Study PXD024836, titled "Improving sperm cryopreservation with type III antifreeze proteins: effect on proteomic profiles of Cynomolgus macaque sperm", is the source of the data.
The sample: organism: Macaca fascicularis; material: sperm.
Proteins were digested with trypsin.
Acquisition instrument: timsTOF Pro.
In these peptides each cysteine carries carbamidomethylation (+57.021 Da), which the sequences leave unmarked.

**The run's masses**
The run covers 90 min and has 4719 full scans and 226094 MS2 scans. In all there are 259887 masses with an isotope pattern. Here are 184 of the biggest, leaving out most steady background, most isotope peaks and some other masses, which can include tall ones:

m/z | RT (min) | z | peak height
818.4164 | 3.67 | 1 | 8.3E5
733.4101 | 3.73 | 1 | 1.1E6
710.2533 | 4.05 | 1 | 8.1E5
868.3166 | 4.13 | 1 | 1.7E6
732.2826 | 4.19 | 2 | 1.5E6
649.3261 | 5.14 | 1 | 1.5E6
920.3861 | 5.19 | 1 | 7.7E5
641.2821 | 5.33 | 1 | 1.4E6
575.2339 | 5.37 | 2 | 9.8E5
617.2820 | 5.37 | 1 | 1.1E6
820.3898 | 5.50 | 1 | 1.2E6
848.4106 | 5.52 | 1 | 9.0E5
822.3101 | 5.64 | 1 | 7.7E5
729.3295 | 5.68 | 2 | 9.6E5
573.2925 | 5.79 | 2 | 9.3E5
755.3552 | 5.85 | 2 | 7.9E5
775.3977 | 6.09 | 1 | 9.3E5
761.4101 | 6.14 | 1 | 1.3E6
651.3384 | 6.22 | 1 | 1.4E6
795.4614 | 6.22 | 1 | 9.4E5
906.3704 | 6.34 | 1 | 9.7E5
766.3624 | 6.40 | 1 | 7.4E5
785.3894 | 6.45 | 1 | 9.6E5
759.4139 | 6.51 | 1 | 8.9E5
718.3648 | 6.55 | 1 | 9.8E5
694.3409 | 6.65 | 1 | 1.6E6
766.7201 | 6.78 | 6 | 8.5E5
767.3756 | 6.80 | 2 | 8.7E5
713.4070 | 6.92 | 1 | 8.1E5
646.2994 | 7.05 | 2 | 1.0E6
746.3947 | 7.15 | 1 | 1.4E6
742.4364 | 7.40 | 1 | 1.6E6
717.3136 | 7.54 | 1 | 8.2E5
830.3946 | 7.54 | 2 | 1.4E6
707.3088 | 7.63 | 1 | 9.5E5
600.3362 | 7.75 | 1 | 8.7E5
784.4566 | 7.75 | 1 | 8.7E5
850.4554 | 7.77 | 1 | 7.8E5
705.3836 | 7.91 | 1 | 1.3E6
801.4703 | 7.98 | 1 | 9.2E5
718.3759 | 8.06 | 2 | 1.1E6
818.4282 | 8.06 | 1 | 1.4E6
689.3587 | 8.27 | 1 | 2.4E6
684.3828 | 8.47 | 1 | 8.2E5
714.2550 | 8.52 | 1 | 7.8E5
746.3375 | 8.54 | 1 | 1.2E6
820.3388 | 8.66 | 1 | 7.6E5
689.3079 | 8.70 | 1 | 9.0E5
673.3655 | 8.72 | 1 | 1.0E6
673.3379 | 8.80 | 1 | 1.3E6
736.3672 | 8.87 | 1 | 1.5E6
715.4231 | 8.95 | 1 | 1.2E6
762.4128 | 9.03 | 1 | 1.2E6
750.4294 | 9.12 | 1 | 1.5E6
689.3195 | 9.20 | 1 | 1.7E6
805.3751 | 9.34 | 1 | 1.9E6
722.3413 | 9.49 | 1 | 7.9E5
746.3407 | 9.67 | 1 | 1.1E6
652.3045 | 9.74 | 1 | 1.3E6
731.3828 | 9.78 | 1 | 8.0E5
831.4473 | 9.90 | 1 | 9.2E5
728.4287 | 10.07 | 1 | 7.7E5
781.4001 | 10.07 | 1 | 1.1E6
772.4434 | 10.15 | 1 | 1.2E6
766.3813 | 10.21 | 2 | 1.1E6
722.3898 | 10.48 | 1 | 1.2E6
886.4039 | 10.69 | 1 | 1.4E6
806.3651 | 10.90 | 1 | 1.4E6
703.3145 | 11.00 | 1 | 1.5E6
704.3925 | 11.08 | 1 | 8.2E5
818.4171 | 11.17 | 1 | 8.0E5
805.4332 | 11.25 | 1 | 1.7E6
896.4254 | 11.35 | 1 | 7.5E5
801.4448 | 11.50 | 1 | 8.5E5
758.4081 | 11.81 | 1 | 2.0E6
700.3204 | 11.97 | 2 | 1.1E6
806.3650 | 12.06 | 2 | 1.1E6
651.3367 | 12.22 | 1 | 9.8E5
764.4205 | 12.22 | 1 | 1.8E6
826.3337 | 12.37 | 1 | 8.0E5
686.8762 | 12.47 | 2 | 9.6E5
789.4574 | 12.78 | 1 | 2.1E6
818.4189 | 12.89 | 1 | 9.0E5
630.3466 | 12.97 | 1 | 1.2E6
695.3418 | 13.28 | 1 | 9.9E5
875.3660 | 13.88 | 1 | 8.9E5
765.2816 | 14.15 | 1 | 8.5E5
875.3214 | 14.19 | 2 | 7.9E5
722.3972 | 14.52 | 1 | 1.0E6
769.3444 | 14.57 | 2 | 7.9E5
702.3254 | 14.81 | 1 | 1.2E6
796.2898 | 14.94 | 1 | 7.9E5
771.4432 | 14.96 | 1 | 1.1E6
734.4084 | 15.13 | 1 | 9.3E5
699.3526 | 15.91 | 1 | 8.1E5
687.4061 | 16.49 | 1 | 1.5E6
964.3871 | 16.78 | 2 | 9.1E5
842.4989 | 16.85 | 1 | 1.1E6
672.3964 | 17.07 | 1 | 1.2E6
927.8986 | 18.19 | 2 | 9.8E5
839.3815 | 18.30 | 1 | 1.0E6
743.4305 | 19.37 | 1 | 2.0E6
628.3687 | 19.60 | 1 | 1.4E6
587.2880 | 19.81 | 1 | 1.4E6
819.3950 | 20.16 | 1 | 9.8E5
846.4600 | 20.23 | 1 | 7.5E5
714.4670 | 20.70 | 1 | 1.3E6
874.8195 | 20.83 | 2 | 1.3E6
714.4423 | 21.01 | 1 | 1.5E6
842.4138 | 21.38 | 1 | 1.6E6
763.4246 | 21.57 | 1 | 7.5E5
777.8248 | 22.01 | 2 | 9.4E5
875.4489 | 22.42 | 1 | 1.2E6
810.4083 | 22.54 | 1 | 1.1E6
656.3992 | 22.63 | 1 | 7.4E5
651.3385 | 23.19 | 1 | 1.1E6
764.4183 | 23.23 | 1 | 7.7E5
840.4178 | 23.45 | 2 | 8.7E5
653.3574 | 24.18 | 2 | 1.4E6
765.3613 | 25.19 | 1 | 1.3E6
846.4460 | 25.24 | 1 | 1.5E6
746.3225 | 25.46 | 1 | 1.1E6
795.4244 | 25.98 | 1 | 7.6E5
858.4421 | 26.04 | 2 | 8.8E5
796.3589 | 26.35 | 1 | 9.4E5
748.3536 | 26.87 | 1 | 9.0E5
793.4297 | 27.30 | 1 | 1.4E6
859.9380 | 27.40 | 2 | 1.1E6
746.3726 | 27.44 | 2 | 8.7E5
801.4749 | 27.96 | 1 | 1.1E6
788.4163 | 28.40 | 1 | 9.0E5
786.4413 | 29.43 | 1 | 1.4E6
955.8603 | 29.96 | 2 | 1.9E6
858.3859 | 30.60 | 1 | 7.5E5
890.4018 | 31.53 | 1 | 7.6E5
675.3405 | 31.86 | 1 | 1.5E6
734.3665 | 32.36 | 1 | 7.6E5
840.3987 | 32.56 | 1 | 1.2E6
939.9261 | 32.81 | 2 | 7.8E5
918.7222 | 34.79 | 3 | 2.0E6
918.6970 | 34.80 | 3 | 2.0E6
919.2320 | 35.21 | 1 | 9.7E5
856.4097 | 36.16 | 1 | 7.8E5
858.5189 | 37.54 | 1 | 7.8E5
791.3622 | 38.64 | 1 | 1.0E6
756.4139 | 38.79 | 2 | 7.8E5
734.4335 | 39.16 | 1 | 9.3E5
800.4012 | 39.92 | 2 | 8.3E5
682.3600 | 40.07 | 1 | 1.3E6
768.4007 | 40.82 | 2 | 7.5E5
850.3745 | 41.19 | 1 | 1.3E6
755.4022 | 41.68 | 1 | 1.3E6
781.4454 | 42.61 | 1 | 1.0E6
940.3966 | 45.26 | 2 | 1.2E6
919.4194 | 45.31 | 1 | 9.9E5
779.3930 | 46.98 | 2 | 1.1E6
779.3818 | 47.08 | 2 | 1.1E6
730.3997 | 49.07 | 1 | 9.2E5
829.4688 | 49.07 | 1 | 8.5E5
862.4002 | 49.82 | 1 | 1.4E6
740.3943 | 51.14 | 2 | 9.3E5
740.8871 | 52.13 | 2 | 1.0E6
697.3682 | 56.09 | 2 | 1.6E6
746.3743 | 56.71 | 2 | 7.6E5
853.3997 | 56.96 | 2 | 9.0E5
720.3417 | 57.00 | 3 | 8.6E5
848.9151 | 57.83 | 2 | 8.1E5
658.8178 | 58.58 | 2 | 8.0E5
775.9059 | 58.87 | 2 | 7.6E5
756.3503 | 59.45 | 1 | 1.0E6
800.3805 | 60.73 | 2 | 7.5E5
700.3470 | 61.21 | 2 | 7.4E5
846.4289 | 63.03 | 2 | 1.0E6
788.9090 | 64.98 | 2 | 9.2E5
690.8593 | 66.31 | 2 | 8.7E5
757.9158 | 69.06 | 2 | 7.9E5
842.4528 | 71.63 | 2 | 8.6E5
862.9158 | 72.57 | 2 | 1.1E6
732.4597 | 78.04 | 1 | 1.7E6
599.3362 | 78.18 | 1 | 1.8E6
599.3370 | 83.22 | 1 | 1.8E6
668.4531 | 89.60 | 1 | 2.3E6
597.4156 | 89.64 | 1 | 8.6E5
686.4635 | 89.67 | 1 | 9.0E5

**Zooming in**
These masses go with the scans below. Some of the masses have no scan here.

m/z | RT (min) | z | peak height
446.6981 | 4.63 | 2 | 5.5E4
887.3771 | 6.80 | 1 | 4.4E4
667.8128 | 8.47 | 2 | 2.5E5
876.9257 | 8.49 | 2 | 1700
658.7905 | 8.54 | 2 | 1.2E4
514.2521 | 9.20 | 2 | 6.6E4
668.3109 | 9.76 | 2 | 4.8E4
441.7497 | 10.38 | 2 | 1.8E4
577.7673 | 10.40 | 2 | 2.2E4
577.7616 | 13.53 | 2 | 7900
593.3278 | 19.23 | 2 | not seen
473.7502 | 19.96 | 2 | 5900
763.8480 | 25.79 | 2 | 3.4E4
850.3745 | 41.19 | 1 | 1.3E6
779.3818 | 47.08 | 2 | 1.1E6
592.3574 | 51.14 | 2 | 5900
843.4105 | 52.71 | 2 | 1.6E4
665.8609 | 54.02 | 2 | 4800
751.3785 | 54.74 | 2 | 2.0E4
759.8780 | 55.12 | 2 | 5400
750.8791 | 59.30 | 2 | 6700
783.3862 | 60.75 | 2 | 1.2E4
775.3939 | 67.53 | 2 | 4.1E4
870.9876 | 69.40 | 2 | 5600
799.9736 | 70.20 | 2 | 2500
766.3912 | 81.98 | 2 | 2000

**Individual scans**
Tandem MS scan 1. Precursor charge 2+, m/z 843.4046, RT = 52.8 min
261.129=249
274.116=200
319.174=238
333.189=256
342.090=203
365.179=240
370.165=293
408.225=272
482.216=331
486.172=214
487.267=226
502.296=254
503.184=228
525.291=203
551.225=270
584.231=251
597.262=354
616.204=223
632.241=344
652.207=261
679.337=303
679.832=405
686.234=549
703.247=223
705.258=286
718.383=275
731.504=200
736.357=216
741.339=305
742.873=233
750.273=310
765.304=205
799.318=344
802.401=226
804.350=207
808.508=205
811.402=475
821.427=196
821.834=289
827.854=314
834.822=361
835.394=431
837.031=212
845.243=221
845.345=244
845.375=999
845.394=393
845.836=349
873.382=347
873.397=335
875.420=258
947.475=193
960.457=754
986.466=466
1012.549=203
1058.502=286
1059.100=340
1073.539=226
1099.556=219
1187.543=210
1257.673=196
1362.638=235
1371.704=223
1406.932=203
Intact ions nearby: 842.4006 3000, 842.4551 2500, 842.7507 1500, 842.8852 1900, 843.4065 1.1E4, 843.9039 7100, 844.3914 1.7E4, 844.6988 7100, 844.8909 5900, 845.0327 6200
Explained peaks: 960.457 -> y(8) | 1073.539 -> y(9) +I
Peptide: GSQGPWISSESLYFK - 0.60

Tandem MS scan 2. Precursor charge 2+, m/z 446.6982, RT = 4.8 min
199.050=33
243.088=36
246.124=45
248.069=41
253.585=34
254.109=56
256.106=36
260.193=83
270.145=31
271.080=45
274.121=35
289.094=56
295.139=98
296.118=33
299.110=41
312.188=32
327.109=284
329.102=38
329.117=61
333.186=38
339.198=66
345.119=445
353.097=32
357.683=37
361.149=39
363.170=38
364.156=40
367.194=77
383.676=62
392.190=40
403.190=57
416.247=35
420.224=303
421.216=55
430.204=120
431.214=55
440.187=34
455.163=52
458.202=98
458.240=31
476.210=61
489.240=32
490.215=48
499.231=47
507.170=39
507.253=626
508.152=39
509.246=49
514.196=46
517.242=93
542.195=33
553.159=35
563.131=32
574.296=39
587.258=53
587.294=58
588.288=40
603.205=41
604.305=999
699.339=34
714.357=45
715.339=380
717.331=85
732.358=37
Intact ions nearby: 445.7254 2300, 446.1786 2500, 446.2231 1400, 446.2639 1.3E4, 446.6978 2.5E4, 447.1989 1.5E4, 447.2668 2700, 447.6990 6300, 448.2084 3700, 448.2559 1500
Explained peaks: 260.193 -> y(2) +LK | 420.224 -> y(3) +C | 507.253 -> y(4) +S | 604.305 -> y(5) +P | 732.358 -> y(6) +Q | 289.094 -> b(2) +CQ | 403.190 -> y(3)-NH3 | 489.240 -> y(4)-H2O | 714.357 -> y(6)-H2O | 715.339 -> y(6)-NH3 | 357.683 -> y(6)-H2O++ | 271.080 -> b(2)-H2O | 455.163 -> b(4)-H2O | 246.124 -> internal CL-CO | 274.121 -> internal CL | 327.109 -> internal PSC-H2O | 345.119 -> internal PSC | 361.149 -> internal SCL | 458.202 -> internal PSCL
Peptide: CQPSCLK - 0.99

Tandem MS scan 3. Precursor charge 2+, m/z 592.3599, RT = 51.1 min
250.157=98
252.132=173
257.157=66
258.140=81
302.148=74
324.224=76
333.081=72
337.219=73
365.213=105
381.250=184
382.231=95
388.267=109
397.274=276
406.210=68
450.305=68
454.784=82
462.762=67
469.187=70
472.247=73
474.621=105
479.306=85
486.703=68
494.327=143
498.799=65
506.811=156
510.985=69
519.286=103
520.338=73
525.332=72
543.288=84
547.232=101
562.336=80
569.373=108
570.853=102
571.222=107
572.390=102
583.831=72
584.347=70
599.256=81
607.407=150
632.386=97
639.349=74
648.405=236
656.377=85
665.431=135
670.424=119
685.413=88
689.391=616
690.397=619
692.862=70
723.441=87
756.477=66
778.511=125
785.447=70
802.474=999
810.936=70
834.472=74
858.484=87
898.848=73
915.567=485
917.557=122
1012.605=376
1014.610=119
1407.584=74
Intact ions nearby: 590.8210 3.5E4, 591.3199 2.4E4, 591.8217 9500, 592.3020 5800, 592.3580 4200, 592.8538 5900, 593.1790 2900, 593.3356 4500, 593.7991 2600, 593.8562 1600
Explained peaks: 406.210 -> y(3) +MQK | 519.286 -> y(4) +L | 632.386 -> y(5) +I | 689.391 -> y(6) +G | 802.474 -> y(7) +I | 915.567 -> y(8) +I | 1012.605 -> y(9) +P | 506.811 -> y(9)++ | 665.431 -> b(6) | 778.511 -> b(7) +L | 257.157 -> y(2)-H2O | 258.140 -> y(2)-NH3 | 785.447 -> y(7)-NH3 | 252.132 -> b(2)-NH3 | 365.213 -> b(3)-NH3 | 648.405 -> b(6)-NH3 | 381.250 -> b(7)-NH3++ | 324.224 -> internal PII | 397.274 -> internal IIGI | 494.327 -> internal PIIGI
Peptide: K(carb)PIIGILMQK - 0.60 or (carb)-KPIIGILMQK - 0.30
Too few site-determining ions to place the modification firmly.

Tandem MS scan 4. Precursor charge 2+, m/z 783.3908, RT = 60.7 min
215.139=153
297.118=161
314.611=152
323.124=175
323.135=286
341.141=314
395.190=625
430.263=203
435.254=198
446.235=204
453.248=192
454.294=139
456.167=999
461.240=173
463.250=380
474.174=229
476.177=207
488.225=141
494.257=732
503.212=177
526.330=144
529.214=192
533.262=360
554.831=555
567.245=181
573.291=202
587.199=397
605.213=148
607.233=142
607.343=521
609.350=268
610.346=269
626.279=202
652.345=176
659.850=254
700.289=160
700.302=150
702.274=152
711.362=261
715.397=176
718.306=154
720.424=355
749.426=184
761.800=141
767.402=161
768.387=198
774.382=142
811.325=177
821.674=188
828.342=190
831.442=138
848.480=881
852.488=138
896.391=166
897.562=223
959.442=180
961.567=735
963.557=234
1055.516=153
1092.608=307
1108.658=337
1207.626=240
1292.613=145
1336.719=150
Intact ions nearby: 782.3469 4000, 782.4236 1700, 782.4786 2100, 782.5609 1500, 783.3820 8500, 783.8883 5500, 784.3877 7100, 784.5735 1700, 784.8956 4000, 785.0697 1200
Explained peaks: 395.190 -> y(3) +M(ox)TK | 494.257 -> y(4) +V | 607.343 -> y(5) +L | 720.424 -> y(6) +L | 848.480 -> y(7) +Q | 961.567 -> y(8) +L | 1092.608 -> y(9) +M | 1207.626 -> y(10) +D | 474.174 -> b(4) | 605.213 -> b(5) +M | 718.306 -> b(6) +L | 959.442 -> b(8) +QL | 430.263 -> y(4)-CH4SO | 831.442 -> y(7)-NH3 | 897.562 -> y(8)-CH4SO | 341.141 -> b(3)-H2O | 456.167 -> b(4)-H2O | 587.199 -> b(5)-H2O | 700.302 -> b(6)-H2O | 828.342 -> b(7)-H2O | 1055.516 -> b(9)-NH3 | 774.382 -> prec-H2O++ | 454.294 -> internal QLLV | 461.240 -> internal LVM(ox)T | 476.177 -> internal TQDM
Peptide: ETQDMLQLLVM(ox)TK - 0.99

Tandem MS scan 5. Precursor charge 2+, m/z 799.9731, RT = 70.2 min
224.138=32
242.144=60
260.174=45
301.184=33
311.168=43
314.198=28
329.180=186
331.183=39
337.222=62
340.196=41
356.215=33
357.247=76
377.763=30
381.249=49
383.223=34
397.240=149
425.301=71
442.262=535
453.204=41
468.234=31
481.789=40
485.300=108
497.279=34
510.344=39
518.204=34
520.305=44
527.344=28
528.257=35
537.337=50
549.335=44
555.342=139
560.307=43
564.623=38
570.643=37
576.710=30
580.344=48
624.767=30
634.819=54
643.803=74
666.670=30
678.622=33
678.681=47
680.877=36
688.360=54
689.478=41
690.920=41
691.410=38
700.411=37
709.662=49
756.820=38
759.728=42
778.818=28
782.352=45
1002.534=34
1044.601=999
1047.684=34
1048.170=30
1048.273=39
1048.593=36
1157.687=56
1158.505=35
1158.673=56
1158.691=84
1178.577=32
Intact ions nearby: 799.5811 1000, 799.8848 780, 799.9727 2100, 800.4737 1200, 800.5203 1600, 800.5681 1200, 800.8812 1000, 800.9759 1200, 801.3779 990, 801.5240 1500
Explained peaks: 357.247 -> y(3) +PLK | 485.300 -> y(4) +Q | 1044.601 -> y(9) | 1157.687 -> y(10) +I | 329.180 -> b(3) +SLQ | 442.262 -> b(4) +I | 555.342 -> b(5) +I | 690.920 -> y(12)-H2O++ | 691.410 -> y(12)-NH3++ | 311.168 -> b(3)-H2O | 537.337 -> b(5)-H2O | 301.184 -> a(3) | 560.307 -> internal PSYLV | 688.360 -> internal PSYLVQ
Peptide: SLQIIPSYLVQPLK - 0.90

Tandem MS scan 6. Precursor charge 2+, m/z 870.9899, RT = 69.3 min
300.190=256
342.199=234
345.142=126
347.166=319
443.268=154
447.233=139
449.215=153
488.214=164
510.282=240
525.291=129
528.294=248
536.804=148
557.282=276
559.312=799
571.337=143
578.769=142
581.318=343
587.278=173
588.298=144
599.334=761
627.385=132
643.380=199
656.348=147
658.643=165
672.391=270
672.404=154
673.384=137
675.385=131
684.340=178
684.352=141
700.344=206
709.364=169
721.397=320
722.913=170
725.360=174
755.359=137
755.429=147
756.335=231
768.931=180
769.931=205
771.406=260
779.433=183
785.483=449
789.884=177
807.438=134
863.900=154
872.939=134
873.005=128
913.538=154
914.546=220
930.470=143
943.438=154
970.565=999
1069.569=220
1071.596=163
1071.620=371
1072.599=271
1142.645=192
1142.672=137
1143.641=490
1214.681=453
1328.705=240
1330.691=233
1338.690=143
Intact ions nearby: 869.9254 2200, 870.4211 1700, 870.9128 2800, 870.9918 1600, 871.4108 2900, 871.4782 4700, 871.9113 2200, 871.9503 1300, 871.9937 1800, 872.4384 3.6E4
Explained peaks: 347.166 -> y(3) +DGR | 559.312 -> y(5) +LV | 672.404 -> y(6) +L | 785.483 -> y(7) +L | 913.538 -> y(8) +Q | 970.565 -> y(9) +G | 1071.620 -> y(10) +T | 1142.645 -> y(11) +A | 1328.705 -> y(13) +DA | 721.397 -> y(14)++ +L | 300.190 -> b(3) +SVL | 528.294 -> b(5) +LD | 599.334 -> b(6) +A | 771.406 -> b(8) +AT | 1069.569 -> b(11) +GQL | 656.348 -> y(13)-NH3++ | 768.931 -> y(15)-H2O++ | 510.282 -> b(5)-H2O | 581.318 -> b(6)-H2O | 571.337 -> a(6) | 342.199 -> internal LLD
Peptide: SVLLDAATGQLLLVDGR - 0.99

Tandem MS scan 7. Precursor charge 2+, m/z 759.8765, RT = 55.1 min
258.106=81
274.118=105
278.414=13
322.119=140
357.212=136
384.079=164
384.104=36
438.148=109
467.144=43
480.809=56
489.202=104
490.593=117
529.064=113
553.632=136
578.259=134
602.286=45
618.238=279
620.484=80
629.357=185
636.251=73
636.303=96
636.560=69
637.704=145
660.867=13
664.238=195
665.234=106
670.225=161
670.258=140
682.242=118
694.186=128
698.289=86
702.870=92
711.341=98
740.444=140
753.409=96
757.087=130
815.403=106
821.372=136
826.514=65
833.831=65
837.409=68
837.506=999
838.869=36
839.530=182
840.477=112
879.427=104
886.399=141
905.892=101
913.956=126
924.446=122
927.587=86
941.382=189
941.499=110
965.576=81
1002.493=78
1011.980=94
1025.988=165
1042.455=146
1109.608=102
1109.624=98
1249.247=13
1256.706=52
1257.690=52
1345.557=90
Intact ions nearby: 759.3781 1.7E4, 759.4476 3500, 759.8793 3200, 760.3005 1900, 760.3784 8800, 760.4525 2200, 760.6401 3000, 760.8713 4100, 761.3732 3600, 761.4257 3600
Explained peaks: 837.506 -> y(7) | 965.576 -> y(8) +Q | 1109.624 -> y(10) +GS | 1256.706 -> y(11) +F | 682.242 -> b(6) | 664.238 -> b(6)-H2O | 665.234 -> b(6)-NH3
Peptide: DM(ox)FGSQPPLELIR - 0.90

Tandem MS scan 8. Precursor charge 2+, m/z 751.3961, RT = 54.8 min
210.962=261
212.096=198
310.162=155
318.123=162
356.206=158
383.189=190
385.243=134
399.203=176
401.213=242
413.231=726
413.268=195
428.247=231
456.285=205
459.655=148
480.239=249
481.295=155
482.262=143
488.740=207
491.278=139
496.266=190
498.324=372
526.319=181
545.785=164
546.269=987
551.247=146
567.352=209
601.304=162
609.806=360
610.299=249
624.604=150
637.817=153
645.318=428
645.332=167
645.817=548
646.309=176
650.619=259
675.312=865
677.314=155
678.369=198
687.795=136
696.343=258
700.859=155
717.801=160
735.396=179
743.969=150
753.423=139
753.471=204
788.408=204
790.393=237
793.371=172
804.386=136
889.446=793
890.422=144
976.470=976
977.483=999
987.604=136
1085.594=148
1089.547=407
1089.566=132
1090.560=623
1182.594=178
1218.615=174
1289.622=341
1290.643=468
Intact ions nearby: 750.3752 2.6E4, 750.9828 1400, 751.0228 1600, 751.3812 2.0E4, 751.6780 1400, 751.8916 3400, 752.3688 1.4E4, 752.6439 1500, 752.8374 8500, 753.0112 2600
Explained peaks: 399.203 -> y(3) +SHR | 546.269 -> y(4) +F | 675.312 -> y(5) +E | 788.408 -> y(6) +I | 889.446 -> y(7) +T | 976.470 -> y(8) +S | 488.740 -> y(8)++ | 1089.566 -> y(9) +L | 1218.615 -> y(10) +E | 609.806 -> y(10)++ | 1289.622 -> y(11) +A | 645.332 -> y(11)++ | 413.231 -> b(4) | 526.319 -> b(5) +L | 480.239 -> y(8)-NH3++ | 601.304 -> y(10)-NH3++ | 1085.594 -> b(10)-H2O | 385.243 -> a(4) | 498.324 -> a(5)
Peptide: LVAELSTIEFSHR - 0.99

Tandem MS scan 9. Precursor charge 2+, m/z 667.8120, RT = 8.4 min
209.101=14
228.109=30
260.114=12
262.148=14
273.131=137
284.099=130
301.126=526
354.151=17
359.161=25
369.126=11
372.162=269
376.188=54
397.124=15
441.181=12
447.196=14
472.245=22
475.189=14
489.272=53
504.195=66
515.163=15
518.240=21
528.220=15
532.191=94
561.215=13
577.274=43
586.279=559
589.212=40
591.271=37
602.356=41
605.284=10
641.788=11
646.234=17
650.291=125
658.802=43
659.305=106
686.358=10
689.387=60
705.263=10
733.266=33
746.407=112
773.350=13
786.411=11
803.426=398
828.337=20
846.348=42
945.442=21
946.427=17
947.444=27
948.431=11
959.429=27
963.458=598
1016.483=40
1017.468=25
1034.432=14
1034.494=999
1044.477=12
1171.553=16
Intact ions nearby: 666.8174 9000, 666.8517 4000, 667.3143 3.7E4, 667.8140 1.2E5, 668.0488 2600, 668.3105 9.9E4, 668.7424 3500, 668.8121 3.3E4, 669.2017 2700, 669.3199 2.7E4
Explained peaks: 262.148 -> y(2) +SR | 376.188 -> y(3) +N | 489.272 -> y(4) +L | 602.356 -> y(5) +L | 689.387 -> y(6) +S | 746.407 -> y(7) +G | 803.426 -> y(8) +G | 963.458 -> y(9) +C | 1034.494 -> y(10) +A | 1171.553 -> y(11) +H | 586.279 -> y(11)++ | 301.126 -> b(2) +YH | 372.162 -> b(3) +A | 532.191 -> b(4) +C | 589.212 -> b(5) +G | 646.234 -> b(6) +G | 733.266 -> b(7) +S | 846.348 -> b(8) +L | 959.429 -> b(9) +L | 359.161 -> y(3)-NH3 | 472.245 -> y(4)-NH3 | 945.442 -> y(9)-H2O | 946.427 -> y(9)-NH3 | 1016.483 -> y(10)-H2O | 1017.468 -> y(10)-NH3 | 577.274 -> y(11)-H2O++ | 354.151 -> b(3)-H2O | 828.337 -> b(8)-H2O | 273.131 -> a(2) | 504.195 -> a(4) | 561.215 -> a(5) | 658.802 -> prec-H2O++ | 209.101 -> internal HA
Peptide: YHACGGSLLNSR - 0.99

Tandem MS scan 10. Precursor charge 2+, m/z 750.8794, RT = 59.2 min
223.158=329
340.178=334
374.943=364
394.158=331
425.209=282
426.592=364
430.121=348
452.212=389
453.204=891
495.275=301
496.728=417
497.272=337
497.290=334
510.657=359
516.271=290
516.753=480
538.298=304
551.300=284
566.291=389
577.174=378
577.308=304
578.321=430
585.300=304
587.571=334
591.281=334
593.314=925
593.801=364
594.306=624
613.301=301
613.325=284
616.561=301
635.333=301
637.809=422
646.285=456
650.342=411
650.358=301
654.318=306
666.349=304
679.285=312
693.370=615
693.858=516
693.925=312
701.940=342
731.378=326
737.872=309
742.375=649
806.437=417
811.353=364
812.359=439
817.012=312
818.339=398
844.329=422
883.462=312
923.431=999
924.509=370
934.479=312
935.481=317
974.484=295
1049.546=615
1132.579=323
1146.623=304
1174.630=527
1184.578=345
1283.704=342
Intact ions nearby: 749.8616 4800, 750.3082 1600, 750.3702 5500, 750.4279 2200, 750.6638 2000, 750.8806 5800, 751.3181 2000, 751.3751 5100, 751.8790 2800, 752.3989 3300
Explained peaks: 578.321 -> y(5) | 806.437 -> y(7) +DL | 935.481 -> y(8) +E | 593.314 -> y(10)++ +HL | 693.370 -> y(12)++ +SL | 453.204 -> b(4) | 566.291 -> b(5) +L | 923.431 -> b(8) +EDL | 516.271 -> y(9)-NH3++ | 425.209 -> a(4) | 538.298 -> a(5) | 742.375 -> prec-NH3++
Peptide: DSLHLEDLFIGNK - 0.99

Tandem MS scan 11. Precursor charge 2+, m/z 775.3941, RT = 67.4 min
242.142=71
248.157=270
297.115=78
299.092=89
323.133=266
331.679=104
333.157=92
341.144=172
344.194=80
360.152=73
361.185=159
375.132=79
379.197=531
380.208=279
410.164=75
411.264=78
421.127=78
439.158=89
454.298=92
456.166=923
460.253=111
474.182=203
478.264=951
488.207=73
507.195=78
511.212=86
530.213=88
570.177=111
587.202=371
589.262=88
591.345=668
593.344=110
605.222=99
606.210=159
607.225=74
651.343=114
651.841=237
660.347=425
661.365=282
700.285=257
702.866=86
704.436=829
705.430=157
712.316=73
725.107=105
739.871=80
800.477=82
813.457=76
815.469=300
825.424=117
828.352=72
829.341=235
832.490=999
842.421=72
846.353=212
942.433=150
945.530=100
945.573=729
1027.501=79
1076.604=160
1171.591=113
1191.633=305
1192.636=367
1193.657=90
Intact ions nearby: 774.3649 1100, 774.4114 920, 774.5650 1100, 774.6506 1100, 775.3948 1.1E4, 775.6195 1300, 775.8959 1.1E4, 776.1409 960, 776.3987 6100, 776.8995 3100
Relative to scan 4, the neutral mass is about 15.99 Da lighter. Recurring here: that scan's b(4) and b(5). Moved by the same mass: that scan's y(3) to 379.197, y(4) to 478.264, y(5) to 591.345, y(6) to 704.436, y(7) to 832.490.
Explained peaks: 248.157 -> y(2) +TK | 379.197 -> y(3) +M | 478.264 -> y(4) +V | 591.345 -> y(5) +L | 704.436 -> y(6) +L | 832.490 -> y(7) +Q | 945.573 -> y(8) +L | 1076.604 -> y(9) +M | 1191.633 -> y(10) +D | 660.347 -> y(11)++ +Q | 474.182 -> b(4) | 605.222 -> b(5) +M | 846.353 -> b(7) +LQ | 1171.591 -> b(10) +LLV | 361.185 -> y(3)-H2O | 460.253 -> y(4)-H2O | 815.469 -> y(7)-NH3 | 651.343 -> y(11)-H2O++ | 651.841 -> y(11)-NH3++ | 341.144 -> b(3)-H2O | 456.166 -> b(4)-H2O | 587.202 -> b(5)-H2O | 700.285 -> b(6)-H2O | 828.352 -> b(7)-H2O | 829.341 -> b(7)-NH3 | 344.194 -> internal LVM | 360.152 -> internal DML | 375.132 -> internal QDM | 454.298 -> internal QLLV | 1192.636 -> y(10) isotope
Peptide: ETQDMLQLLVMTK - 0.99

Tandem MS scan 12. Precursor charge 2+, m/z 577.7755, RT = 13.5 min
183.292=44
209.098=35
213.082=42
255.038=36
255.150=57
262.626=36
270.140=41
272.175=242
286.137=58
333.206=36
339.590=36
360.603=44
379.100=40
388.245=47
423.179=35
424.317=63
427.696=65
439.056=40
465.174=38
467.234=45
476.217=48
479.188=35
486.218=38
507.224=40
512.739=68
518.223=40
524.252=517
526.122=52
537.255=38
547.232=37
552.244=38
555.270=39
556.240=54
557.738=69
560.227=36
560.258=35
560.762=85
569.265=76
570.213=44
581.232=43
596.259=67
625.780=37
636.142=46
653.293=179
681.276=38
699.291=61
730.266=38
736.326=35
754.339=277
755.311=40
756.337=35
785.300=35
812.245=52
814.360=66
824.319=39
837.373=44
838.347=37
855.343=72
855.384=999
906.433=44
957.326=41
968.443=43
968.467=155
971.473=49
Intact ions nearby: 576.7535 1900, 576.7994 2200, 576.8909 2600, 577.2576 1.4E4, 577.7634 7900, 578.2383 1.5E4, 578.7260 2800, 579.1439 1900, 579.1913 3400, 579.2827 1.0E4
Explained peaks: 524.252 -> y(4) | 262.626 -> y(4)++ | 653.293 -> y(5) +E | 754.339 -> y(6) +T | 855.384 -> y(7) +T | 968.467 -> y(8) +I | 507.224 -> y(4)-NH3 | 736.326 -> y(6)-H2O | 837.373 -> y(7)-H2O | 272.175 -> a(2) | 569.265 -> prec-NH3++
Peptide: WITTEPHDR - 0.99

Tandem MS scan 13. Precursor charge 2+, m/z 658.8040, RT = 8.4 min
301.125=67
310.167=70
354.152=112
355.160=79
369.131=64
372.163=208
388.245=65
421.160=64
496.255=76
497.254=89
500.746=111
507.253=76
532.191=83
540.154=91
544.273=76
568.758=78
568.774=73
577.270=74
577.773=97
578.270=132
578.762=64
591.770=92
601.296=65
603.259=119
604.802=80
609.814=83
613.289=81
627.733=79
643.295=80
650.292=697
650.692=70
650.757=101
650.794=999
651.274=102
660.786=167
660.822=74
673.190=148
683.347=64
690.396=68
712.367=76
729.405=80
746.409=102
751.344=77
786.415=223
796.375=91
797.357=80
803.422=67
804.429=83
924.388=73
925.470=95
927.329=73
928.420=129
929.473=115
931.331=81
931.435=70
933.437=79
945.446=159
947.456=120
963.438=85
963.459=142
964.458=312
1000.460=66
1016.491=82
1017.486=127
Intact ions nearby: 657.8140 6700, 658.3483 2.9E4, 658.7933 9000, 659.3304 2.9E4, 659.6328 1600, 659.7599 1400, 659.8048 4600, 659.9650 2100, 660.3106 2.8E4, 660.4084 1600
Explained peaks: 945.446 -> y(9) | 1016.491 -> y(10) +A | 577.270 -> y(11)++ +H | 301.125 -> b(2) +YH | 372.163 -> b(3) +A | 532.191 -> b(4) +C | 928.420 -> y(9)-NH3 | 568.774 -> y(11)-NH3++ | 354.152 -> b(3)-H2O | 650.292 -> prec-NH3++ | 369.131 -> internal HAC | 577.773 -> y(11)++ isotope | 578.270 -> y(11)++ 2nd isotope | 650.794 -> prec-NH3++ isotope
Peptide: YHACGGS(-h2o)LLNSR - 0.20 or YHACGGSLLNS(-h2o)R - 0.15
Too few site-determining ions to place the modification firmly.

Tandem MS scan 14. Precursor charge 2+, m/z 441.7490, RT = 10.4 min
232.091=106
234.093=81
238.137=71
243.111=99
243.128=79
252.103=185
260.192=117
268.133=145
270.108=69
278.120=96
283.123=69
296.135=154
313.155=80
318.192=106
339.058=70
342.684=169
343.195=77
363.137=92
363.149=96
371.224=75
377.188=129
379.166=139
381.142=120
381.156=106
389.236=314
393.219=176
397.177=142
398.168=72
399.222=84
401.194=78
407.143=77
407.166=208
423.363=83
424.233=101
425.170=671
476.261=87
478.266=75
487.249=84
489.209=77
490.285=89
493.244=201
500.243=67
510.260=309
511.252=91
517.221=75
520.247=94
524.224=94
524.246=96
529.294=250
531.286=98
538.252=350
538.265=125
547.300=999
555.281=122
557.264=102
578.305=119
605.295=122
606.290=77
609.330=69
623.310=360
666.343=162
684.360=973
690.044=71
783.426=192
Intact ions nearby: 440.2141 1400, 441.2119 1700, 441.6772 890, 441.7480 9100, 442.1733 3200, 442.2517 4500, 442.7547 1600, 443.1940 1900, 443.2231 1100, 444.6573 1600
Explained peaks: 260.192 -> y(2) +LK | 389.236 -> y(3) +E | 490.285 -> y(4) +T | 547.300 -> y(5) +G | 684.360 -> y(6) +H | 342.684 -> y(6)++ | 783.426 -> y(7) +V | 393.219 -> b(4) | 623.310 -> b(6) +TE | 371.224 -> y(3)-H2O | 529.294 -> y(5)-H2O | 666.343 -> y(6)-H2O | 318.192 -> b(3)-H2O | 476.261 -> b(5)-H2O | 605.295 -> b(6)-H2O | 425.170 -> internal HGTE
Peptide: VVHGTELK - 0.99

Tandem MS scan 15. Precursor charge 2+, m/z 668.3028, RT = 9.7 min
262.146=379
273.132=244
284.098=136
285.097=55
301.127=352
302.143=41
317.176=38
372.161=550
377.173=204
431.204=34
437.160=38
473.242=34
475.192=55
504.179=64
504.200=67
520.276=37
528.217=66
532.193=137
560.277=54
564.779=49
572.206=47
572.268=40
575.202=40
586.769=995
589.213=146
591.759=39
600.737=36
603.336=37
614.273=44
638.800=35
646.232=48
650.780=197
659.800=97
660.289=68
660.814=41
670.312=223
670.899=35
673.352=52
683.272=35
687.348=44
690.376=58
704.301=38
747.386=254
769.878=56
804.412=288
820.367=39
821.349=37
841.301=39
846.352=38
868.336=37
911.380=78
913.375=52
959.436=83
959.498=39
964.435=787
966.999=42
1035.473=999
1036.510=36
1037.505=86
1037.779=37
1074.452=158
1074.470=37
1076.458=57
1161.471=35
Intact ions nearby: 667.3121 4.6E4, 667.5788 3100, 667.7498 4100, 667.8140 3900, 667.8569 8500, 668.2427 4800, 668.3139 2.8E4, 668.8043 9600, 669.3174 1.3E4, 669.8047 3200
Compared with scan 9, the neutral mass is about 0.98 Da heavier. Shared peaks include that scan's b(2), b(3), b(4), b(5), b(6), b(8), b(9) and y(2). Shifted by that mass: that scan's y(3) to 377.173, y(5) to 603.336, y(6) to 690.376, y(7) to 747.386, y(8) to 804.412.
Explained peaks: 262.146 -> y(2) +SR | 377.173 -> y(3) +N(deam) | 603.336 -> y(5) +LL | 690.376 -> y(6) +S | 747.386 -> y(7) +G | 804.412 -> y(8) +G | 964.435 -> y(9) +C | 1035.473 -> y(10) +A | 586.769 -> y(11)++ +H | 301.127 -> b(2) +YH | 372.161 -> b(3) +A | 532.193 -> b(4) +C | 589.213 -> b(5) +G | 646.232 -> b(6) +G | 846.352 -> b(8) +SL | 959.436 -> b(9) +L | 1074.470 -> b(10) +N(deam) | 1161.471 -> b(11) +S | 473.242 -> y(4)-NH3 | 673.352 -> y(6)-NH3 | 273.132 -> a(2) | 659.800 -> prec-NH3++
Peptide: YHACGGSLLN(deam)SR - 0.99

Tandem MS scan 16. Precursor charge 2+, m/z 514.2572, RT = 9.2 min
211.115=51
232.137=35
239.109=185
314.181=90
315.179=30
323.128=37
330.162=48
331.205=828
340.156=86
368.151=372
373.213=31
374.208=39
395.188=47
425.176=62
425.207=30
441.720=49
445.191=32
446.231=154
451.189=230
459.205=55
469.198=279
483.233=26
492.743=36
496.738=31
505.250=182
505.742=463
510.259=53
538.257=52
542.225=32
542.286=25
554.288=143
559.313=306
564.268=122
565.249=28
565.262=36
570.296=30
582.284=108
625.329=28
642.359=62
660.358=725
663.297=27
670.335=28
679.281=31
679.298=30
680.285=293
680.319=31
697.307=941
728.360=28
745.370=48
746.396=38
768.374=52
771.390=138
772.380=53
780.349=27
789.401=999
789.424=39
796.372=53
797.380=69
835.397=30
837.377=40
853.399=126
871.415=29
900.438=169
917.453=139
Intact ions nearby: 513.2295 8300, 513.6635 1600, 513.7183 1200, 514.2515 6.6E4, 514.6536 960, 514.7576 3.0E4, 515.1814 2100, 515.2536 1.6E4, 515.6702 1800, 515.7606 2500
Explained peaks: none
Peptide: not identified

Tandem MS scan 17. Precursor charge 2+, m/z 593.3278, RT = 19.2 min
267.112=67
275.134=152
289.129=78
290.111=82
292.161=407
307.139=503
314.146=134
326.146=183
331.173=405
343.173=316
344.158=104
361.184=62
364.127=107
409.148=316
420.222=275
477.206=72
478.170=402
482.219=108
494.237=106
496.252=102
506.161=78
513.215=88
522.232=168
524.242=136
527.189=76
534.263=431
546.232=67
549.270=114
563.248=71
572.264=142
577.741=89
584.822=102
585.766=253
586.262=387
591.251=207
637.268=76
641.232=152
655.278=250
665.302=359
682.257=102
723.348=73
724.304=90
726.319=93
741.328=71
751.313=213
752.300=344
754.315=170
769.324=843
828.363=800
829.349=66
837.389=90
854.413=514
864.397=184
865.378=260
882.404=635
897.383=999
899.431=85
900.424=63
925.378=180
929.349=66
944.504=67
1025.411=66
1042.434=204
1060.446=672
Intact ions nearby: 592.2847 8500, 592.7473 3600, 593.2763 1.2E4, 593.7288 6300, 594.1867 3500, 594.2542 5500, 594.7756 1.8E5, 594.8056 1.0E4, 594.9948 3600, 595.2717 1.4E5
Explained peaks: none
Peptide: no reliable match

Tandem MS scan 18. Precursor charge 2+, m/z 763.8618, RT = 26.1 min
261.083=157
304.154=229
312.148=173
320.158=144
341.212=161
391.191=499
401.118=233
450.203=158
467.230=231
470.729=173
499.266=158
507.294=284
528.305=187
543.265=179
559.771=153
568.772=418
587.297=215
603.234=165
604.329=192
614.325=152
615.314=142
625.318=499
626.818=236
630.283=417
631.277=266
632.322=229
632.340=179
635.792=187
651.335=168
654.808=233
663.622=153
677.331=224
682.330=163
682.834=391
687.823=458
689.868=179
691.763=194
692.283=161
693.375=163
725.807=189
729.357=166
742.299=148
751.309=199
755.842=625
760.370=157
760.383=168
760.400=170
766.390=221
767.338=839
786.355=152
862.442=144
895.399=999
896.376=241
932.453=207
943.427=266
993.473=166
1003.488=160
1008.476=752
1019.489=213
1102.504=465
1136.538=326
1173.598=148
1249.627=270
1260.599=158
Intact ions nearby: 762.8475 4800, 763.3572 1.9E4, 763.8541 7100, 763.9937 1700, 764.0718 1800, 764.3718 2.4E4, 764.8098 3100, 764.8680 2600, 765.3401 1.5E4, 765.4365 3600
Explained peaks: 304.154 -> y(2) +ER | 467.230 -> y(3) +Y | 630.283 -> y(4) +Y | 767.338 -> y(5) +H | 895.399 -> y(6) +Q | 1008.476 -> y(7) +L | 1136.538 -> y(8) +Q | 568.772 -> y(8)++ | 1249.627 -> y(9) +L | 625.318 -> y(9)++ | 682.330 -> y(10)++ +N | 391.191 -> b(3) +YNL | 632.340 -> b(5) +QL | 760.400 -> b(6) +Q | 450.203 -> y(3)-NH3 | 559.771 -> y(8)-H2O++ | 261.083 -> b(2)-NH3 | 614.325 -> b(5)-H2O | 615.314 -> b(5)-NH3
Peptide: YNLQLQHYYER - 0.99

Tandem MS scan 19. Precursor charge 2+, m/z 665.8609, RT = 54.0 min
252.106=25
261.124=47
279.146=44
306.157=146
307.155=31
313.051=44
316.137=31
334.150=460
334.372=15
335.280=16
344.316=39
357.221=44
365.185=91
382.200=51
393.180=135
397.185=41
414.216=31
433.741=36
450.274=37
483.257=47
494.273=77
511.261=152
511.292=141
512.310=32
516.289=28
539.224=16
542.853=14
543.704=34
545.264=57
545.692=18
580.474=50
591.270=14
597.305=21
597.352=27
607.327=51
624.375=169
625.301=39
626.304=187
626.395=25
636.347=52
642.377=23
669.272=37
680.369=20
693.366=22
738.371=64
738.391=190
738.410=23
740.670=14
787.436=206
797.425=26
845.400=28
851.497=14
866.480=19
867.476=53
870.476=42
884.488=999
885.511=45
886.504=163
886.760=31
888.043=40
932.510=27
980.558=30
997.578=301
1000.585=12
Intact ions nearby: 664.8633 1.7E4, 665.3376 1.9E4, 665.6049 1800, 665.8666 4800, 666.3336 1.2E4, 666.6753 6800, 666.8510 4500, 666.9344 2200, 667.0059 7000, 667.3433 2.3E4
Explained peaks: 511.292 -> y(4) | 624.375 -> y(5) +I | 787.436 -> y(6) +Y | 884.488 -> y(7) +P | 997.578 -> y(8) +I | 334.150 -> b(2) +FW | 316.137 -> b(2)-H2O | 306.157 -> a(2) | 252.106 -> internal NH | 625.301 -> internal PYINH
Peptide: FWIPYINHLK - 0.90

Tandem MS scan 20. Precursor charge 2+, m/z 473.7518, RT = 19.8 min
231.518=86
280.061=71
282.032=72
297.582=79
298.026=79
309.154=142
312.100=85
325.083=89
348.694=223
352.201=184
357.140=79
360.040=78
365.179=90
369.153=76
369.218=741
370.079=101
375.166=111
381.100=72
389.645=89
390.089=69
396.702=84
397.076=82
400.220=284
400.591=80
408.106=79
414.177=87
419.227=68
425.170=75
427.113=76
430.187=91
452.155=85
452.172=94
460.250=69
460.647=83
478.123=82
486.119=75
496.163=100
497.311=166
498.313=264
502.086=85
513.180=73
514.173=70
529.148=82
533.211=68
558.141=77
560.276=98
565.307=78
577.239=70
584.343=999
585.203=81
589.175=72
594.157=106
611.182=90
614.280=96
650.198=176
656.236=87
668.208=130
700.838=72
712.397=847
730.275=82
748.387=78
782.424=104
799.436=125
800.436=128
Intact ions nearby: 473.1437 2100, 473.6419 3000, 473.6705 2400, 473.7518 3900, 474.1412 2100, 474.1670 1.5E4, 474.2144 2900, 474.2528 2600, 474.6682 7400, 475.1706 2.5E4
Explained peaks: 369.218 -> y(3) +PPR | 497.311 -> y(4) +K | 584.343 -> y(5) +S | 712.397 -> y(6) +Q | 799.436 -> y(7) +S | 400.220 -> y(7)++ | 560.276 -> b(5)-H2O | 800.436 -> y(7) isotope
Peptide: FSQSKPPR - 0.99

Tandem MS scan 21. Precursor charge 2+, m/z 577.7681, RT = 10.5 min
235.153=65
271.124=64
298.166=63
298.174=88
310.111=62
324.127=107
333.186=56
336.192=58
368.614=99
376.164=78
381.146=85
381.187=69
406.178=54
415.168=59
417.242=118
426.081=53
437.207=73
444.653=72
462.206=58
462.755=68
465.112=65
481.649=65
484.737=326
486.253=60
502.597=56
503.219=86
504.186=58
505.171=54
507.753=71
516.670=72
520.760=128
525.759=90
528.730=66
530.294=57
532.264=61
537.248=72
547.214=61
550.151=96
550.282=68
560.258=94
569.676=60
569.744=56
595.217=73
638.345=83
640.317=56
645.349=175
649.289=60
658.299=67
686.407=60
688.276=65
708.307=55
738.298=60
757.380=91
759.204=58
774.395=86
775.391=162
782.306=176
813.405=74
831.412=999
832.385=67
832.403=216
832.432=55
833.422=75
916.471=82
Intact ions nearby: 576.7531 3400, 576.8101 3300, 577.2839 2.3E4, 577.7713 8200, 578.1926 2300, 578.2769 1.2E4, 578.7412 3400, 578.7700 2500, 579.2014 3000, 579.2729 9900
Explained peaks: 417.242 -> y(3) +LER | 532.264 -> y(4) +D | 645.349 -> y(5) +L | 774.395 -> y(6) +E | 831.412 -> y(7) +G | 484.737 -> y(8)++ +H | 324.127 -> b(3) +DAH | 381.146 -> b(4) +G | 738.298 -> b(7) +ELD | 813.405 -> y(7)-H2O | 437.207 -> internal HGEL
Peptide: DAHGELDLER - 0.99

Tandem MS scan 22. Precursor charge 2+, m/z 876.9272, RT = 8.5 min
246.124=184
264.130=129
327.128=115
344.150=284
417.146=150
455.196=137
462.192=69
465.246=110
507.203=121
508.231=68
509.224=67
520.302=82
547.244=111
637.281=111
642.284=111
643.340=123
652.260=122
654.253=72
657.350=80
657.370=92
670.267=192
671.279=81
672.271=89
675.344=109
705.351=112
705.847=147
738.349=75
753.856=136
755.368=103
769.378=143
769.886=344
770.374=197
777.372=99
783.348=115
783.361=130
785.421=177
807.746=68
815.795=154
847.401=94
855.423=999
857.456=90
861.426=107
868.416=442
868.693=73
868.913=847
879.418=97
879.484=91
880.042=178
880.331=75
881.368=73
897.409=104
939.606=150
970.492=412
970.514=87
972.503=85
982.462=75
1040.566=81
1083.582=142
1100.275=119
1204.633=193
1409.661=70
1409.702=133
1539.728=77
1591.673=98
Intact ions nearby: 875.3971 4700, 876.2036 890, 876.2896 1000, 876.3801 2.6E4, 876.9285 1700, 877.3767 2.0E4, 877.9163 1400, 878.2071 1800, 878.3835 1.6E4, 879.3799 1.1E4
Explained peaks: 520.302 -> y(4) | 657.370 -> y(5) +H | 785.421 -> y(6) +Q | 970.514 -> y(8) +NA | 1083.582 -> y(9) +L | 1409.702 -> y(11) +YY | 705.351 -> y(11)++ | 769.378 -> y(12)++ +Q | 344.150 -> b(3) +SQQ | 670.267 -> b(5) +YY | 783.361 -> b(6) +L | 897.409 -> b(7) +N | 327.128 -> b(3)-NH3 | 652.260 -> b(5)-H2O | 642.284 -> a(5) | 755.368 -> a(6) | 868.416 -> prec-NH3++ | 705.847 -> y(11)++ isotope | 868.913 -> prec-NH3++ isotope
Peptide: SQQYYLNAQHK(carb)TTK - 0.75 or SQQYYLNAQHKTTK(carb) - 0.10
Too few site-determining ions to place the modification firmly.

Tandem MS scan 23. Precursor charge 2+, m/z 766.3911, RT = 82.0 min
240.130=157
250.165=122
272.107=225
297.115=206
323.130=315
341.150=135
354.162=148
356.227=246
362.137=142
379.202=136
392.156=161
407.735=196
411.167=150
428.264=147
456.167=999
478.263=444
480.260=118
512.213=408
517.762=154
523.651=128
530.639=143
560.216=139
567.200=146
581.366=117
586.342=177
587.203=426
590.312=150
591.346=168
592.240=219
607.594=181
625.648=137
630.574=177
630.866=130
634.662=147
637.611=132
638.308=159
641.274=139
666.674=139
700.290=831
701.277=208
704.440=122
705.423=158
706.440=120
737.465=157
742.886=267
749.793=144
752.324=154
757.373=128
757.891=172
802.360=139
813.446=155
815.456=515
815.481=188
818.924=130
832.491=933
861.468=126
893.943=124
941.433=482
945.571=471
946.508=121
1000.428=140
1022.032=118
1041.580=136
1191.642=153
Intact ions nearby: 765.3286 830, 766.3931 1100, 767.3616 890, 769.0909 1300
Relative to scan 11, the neutral mass is about 18.01 Da lighter. The peaks in common include that scan's y(3), y(4), y(5), y(6), y(7), y(8) and y(10). Moved by the same mass: that scan's b(4) to 456.167, b(5) to 587.203.
Explained peaks: 379.202 -> y(3) +MTK | 478.263 -> y(4) +V | 591.346 -> y(5) +L | 704.440 -> y(6) +L | 832.491 -> y(7) +Q | 945.571 -> y(8) +L | 1191.642 -> y(10) +DM | 341.150 -> b(3) +(pyro)-ETQ | 456.167 -> b(4) +D | 587.203 -> b(5) +M | 700.290 -> b(6) +L | 941.433 -> b(8) +QL | 815.481 -> y(7)-NH3 | 407.735 -> y(7)-H2O++ | 323.130 -> b(3)-H2O | 757.373 -> prec-H2O++ | 757.891 -> prec-NH3++
Peptide: (pyro)-ETQDMLQLLVMTK - 0.75

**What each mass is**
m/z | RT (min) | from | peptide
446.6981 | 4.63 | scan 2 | CQPSCLK
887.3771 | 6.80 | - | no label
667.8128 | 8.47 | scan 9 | YHACGGSLLNSR
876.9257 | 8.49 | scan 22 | SQQYYLNAQHK(carb)TTK (site uncertain)
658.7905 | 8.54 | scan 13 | YHACGGS(-h2o)LLNSR (only a guess)
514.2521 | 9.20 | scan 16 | no label
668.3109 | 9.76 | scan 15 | YHACGGSLLN(deam)SR
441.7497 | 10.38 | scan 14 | VVHGTELK
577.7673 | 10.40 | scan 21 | DAHGELDLER
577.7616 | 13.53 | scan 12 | WITTEPHDR
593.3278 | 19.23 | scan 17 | no label
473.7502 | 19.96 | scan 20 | FSQSKPPR
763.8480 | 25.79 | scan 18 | YNLQLQHYYER
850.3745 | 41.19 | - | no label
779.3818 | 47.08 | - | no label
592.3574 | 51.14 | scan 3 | K(carb)PIIGILMQK (site uncertain)
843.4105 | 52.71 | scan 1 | GSQGPWISSESLYFK (uncertain)
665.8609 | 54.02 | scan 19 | FWIPYINHLK
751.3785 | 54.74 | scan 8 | LVAELSTIEFSHR
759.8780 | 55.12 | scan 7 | DM(ox)FGSQPPLELIR
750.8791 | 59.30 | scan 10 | DSLHLEDLFIGNK
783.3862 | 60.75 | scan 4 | ETQDMLQLLVM(ox)TK
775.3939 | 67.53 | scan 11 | ETQDMLQLLVMTK
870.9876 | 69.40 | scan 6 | SVLLDAATGQLLLVDGR
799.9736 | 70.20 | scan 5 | SLQIIPSYLVQPLK
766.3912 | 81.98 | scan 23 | (pyro)-ETQDMLQLLVMTK (uncertain)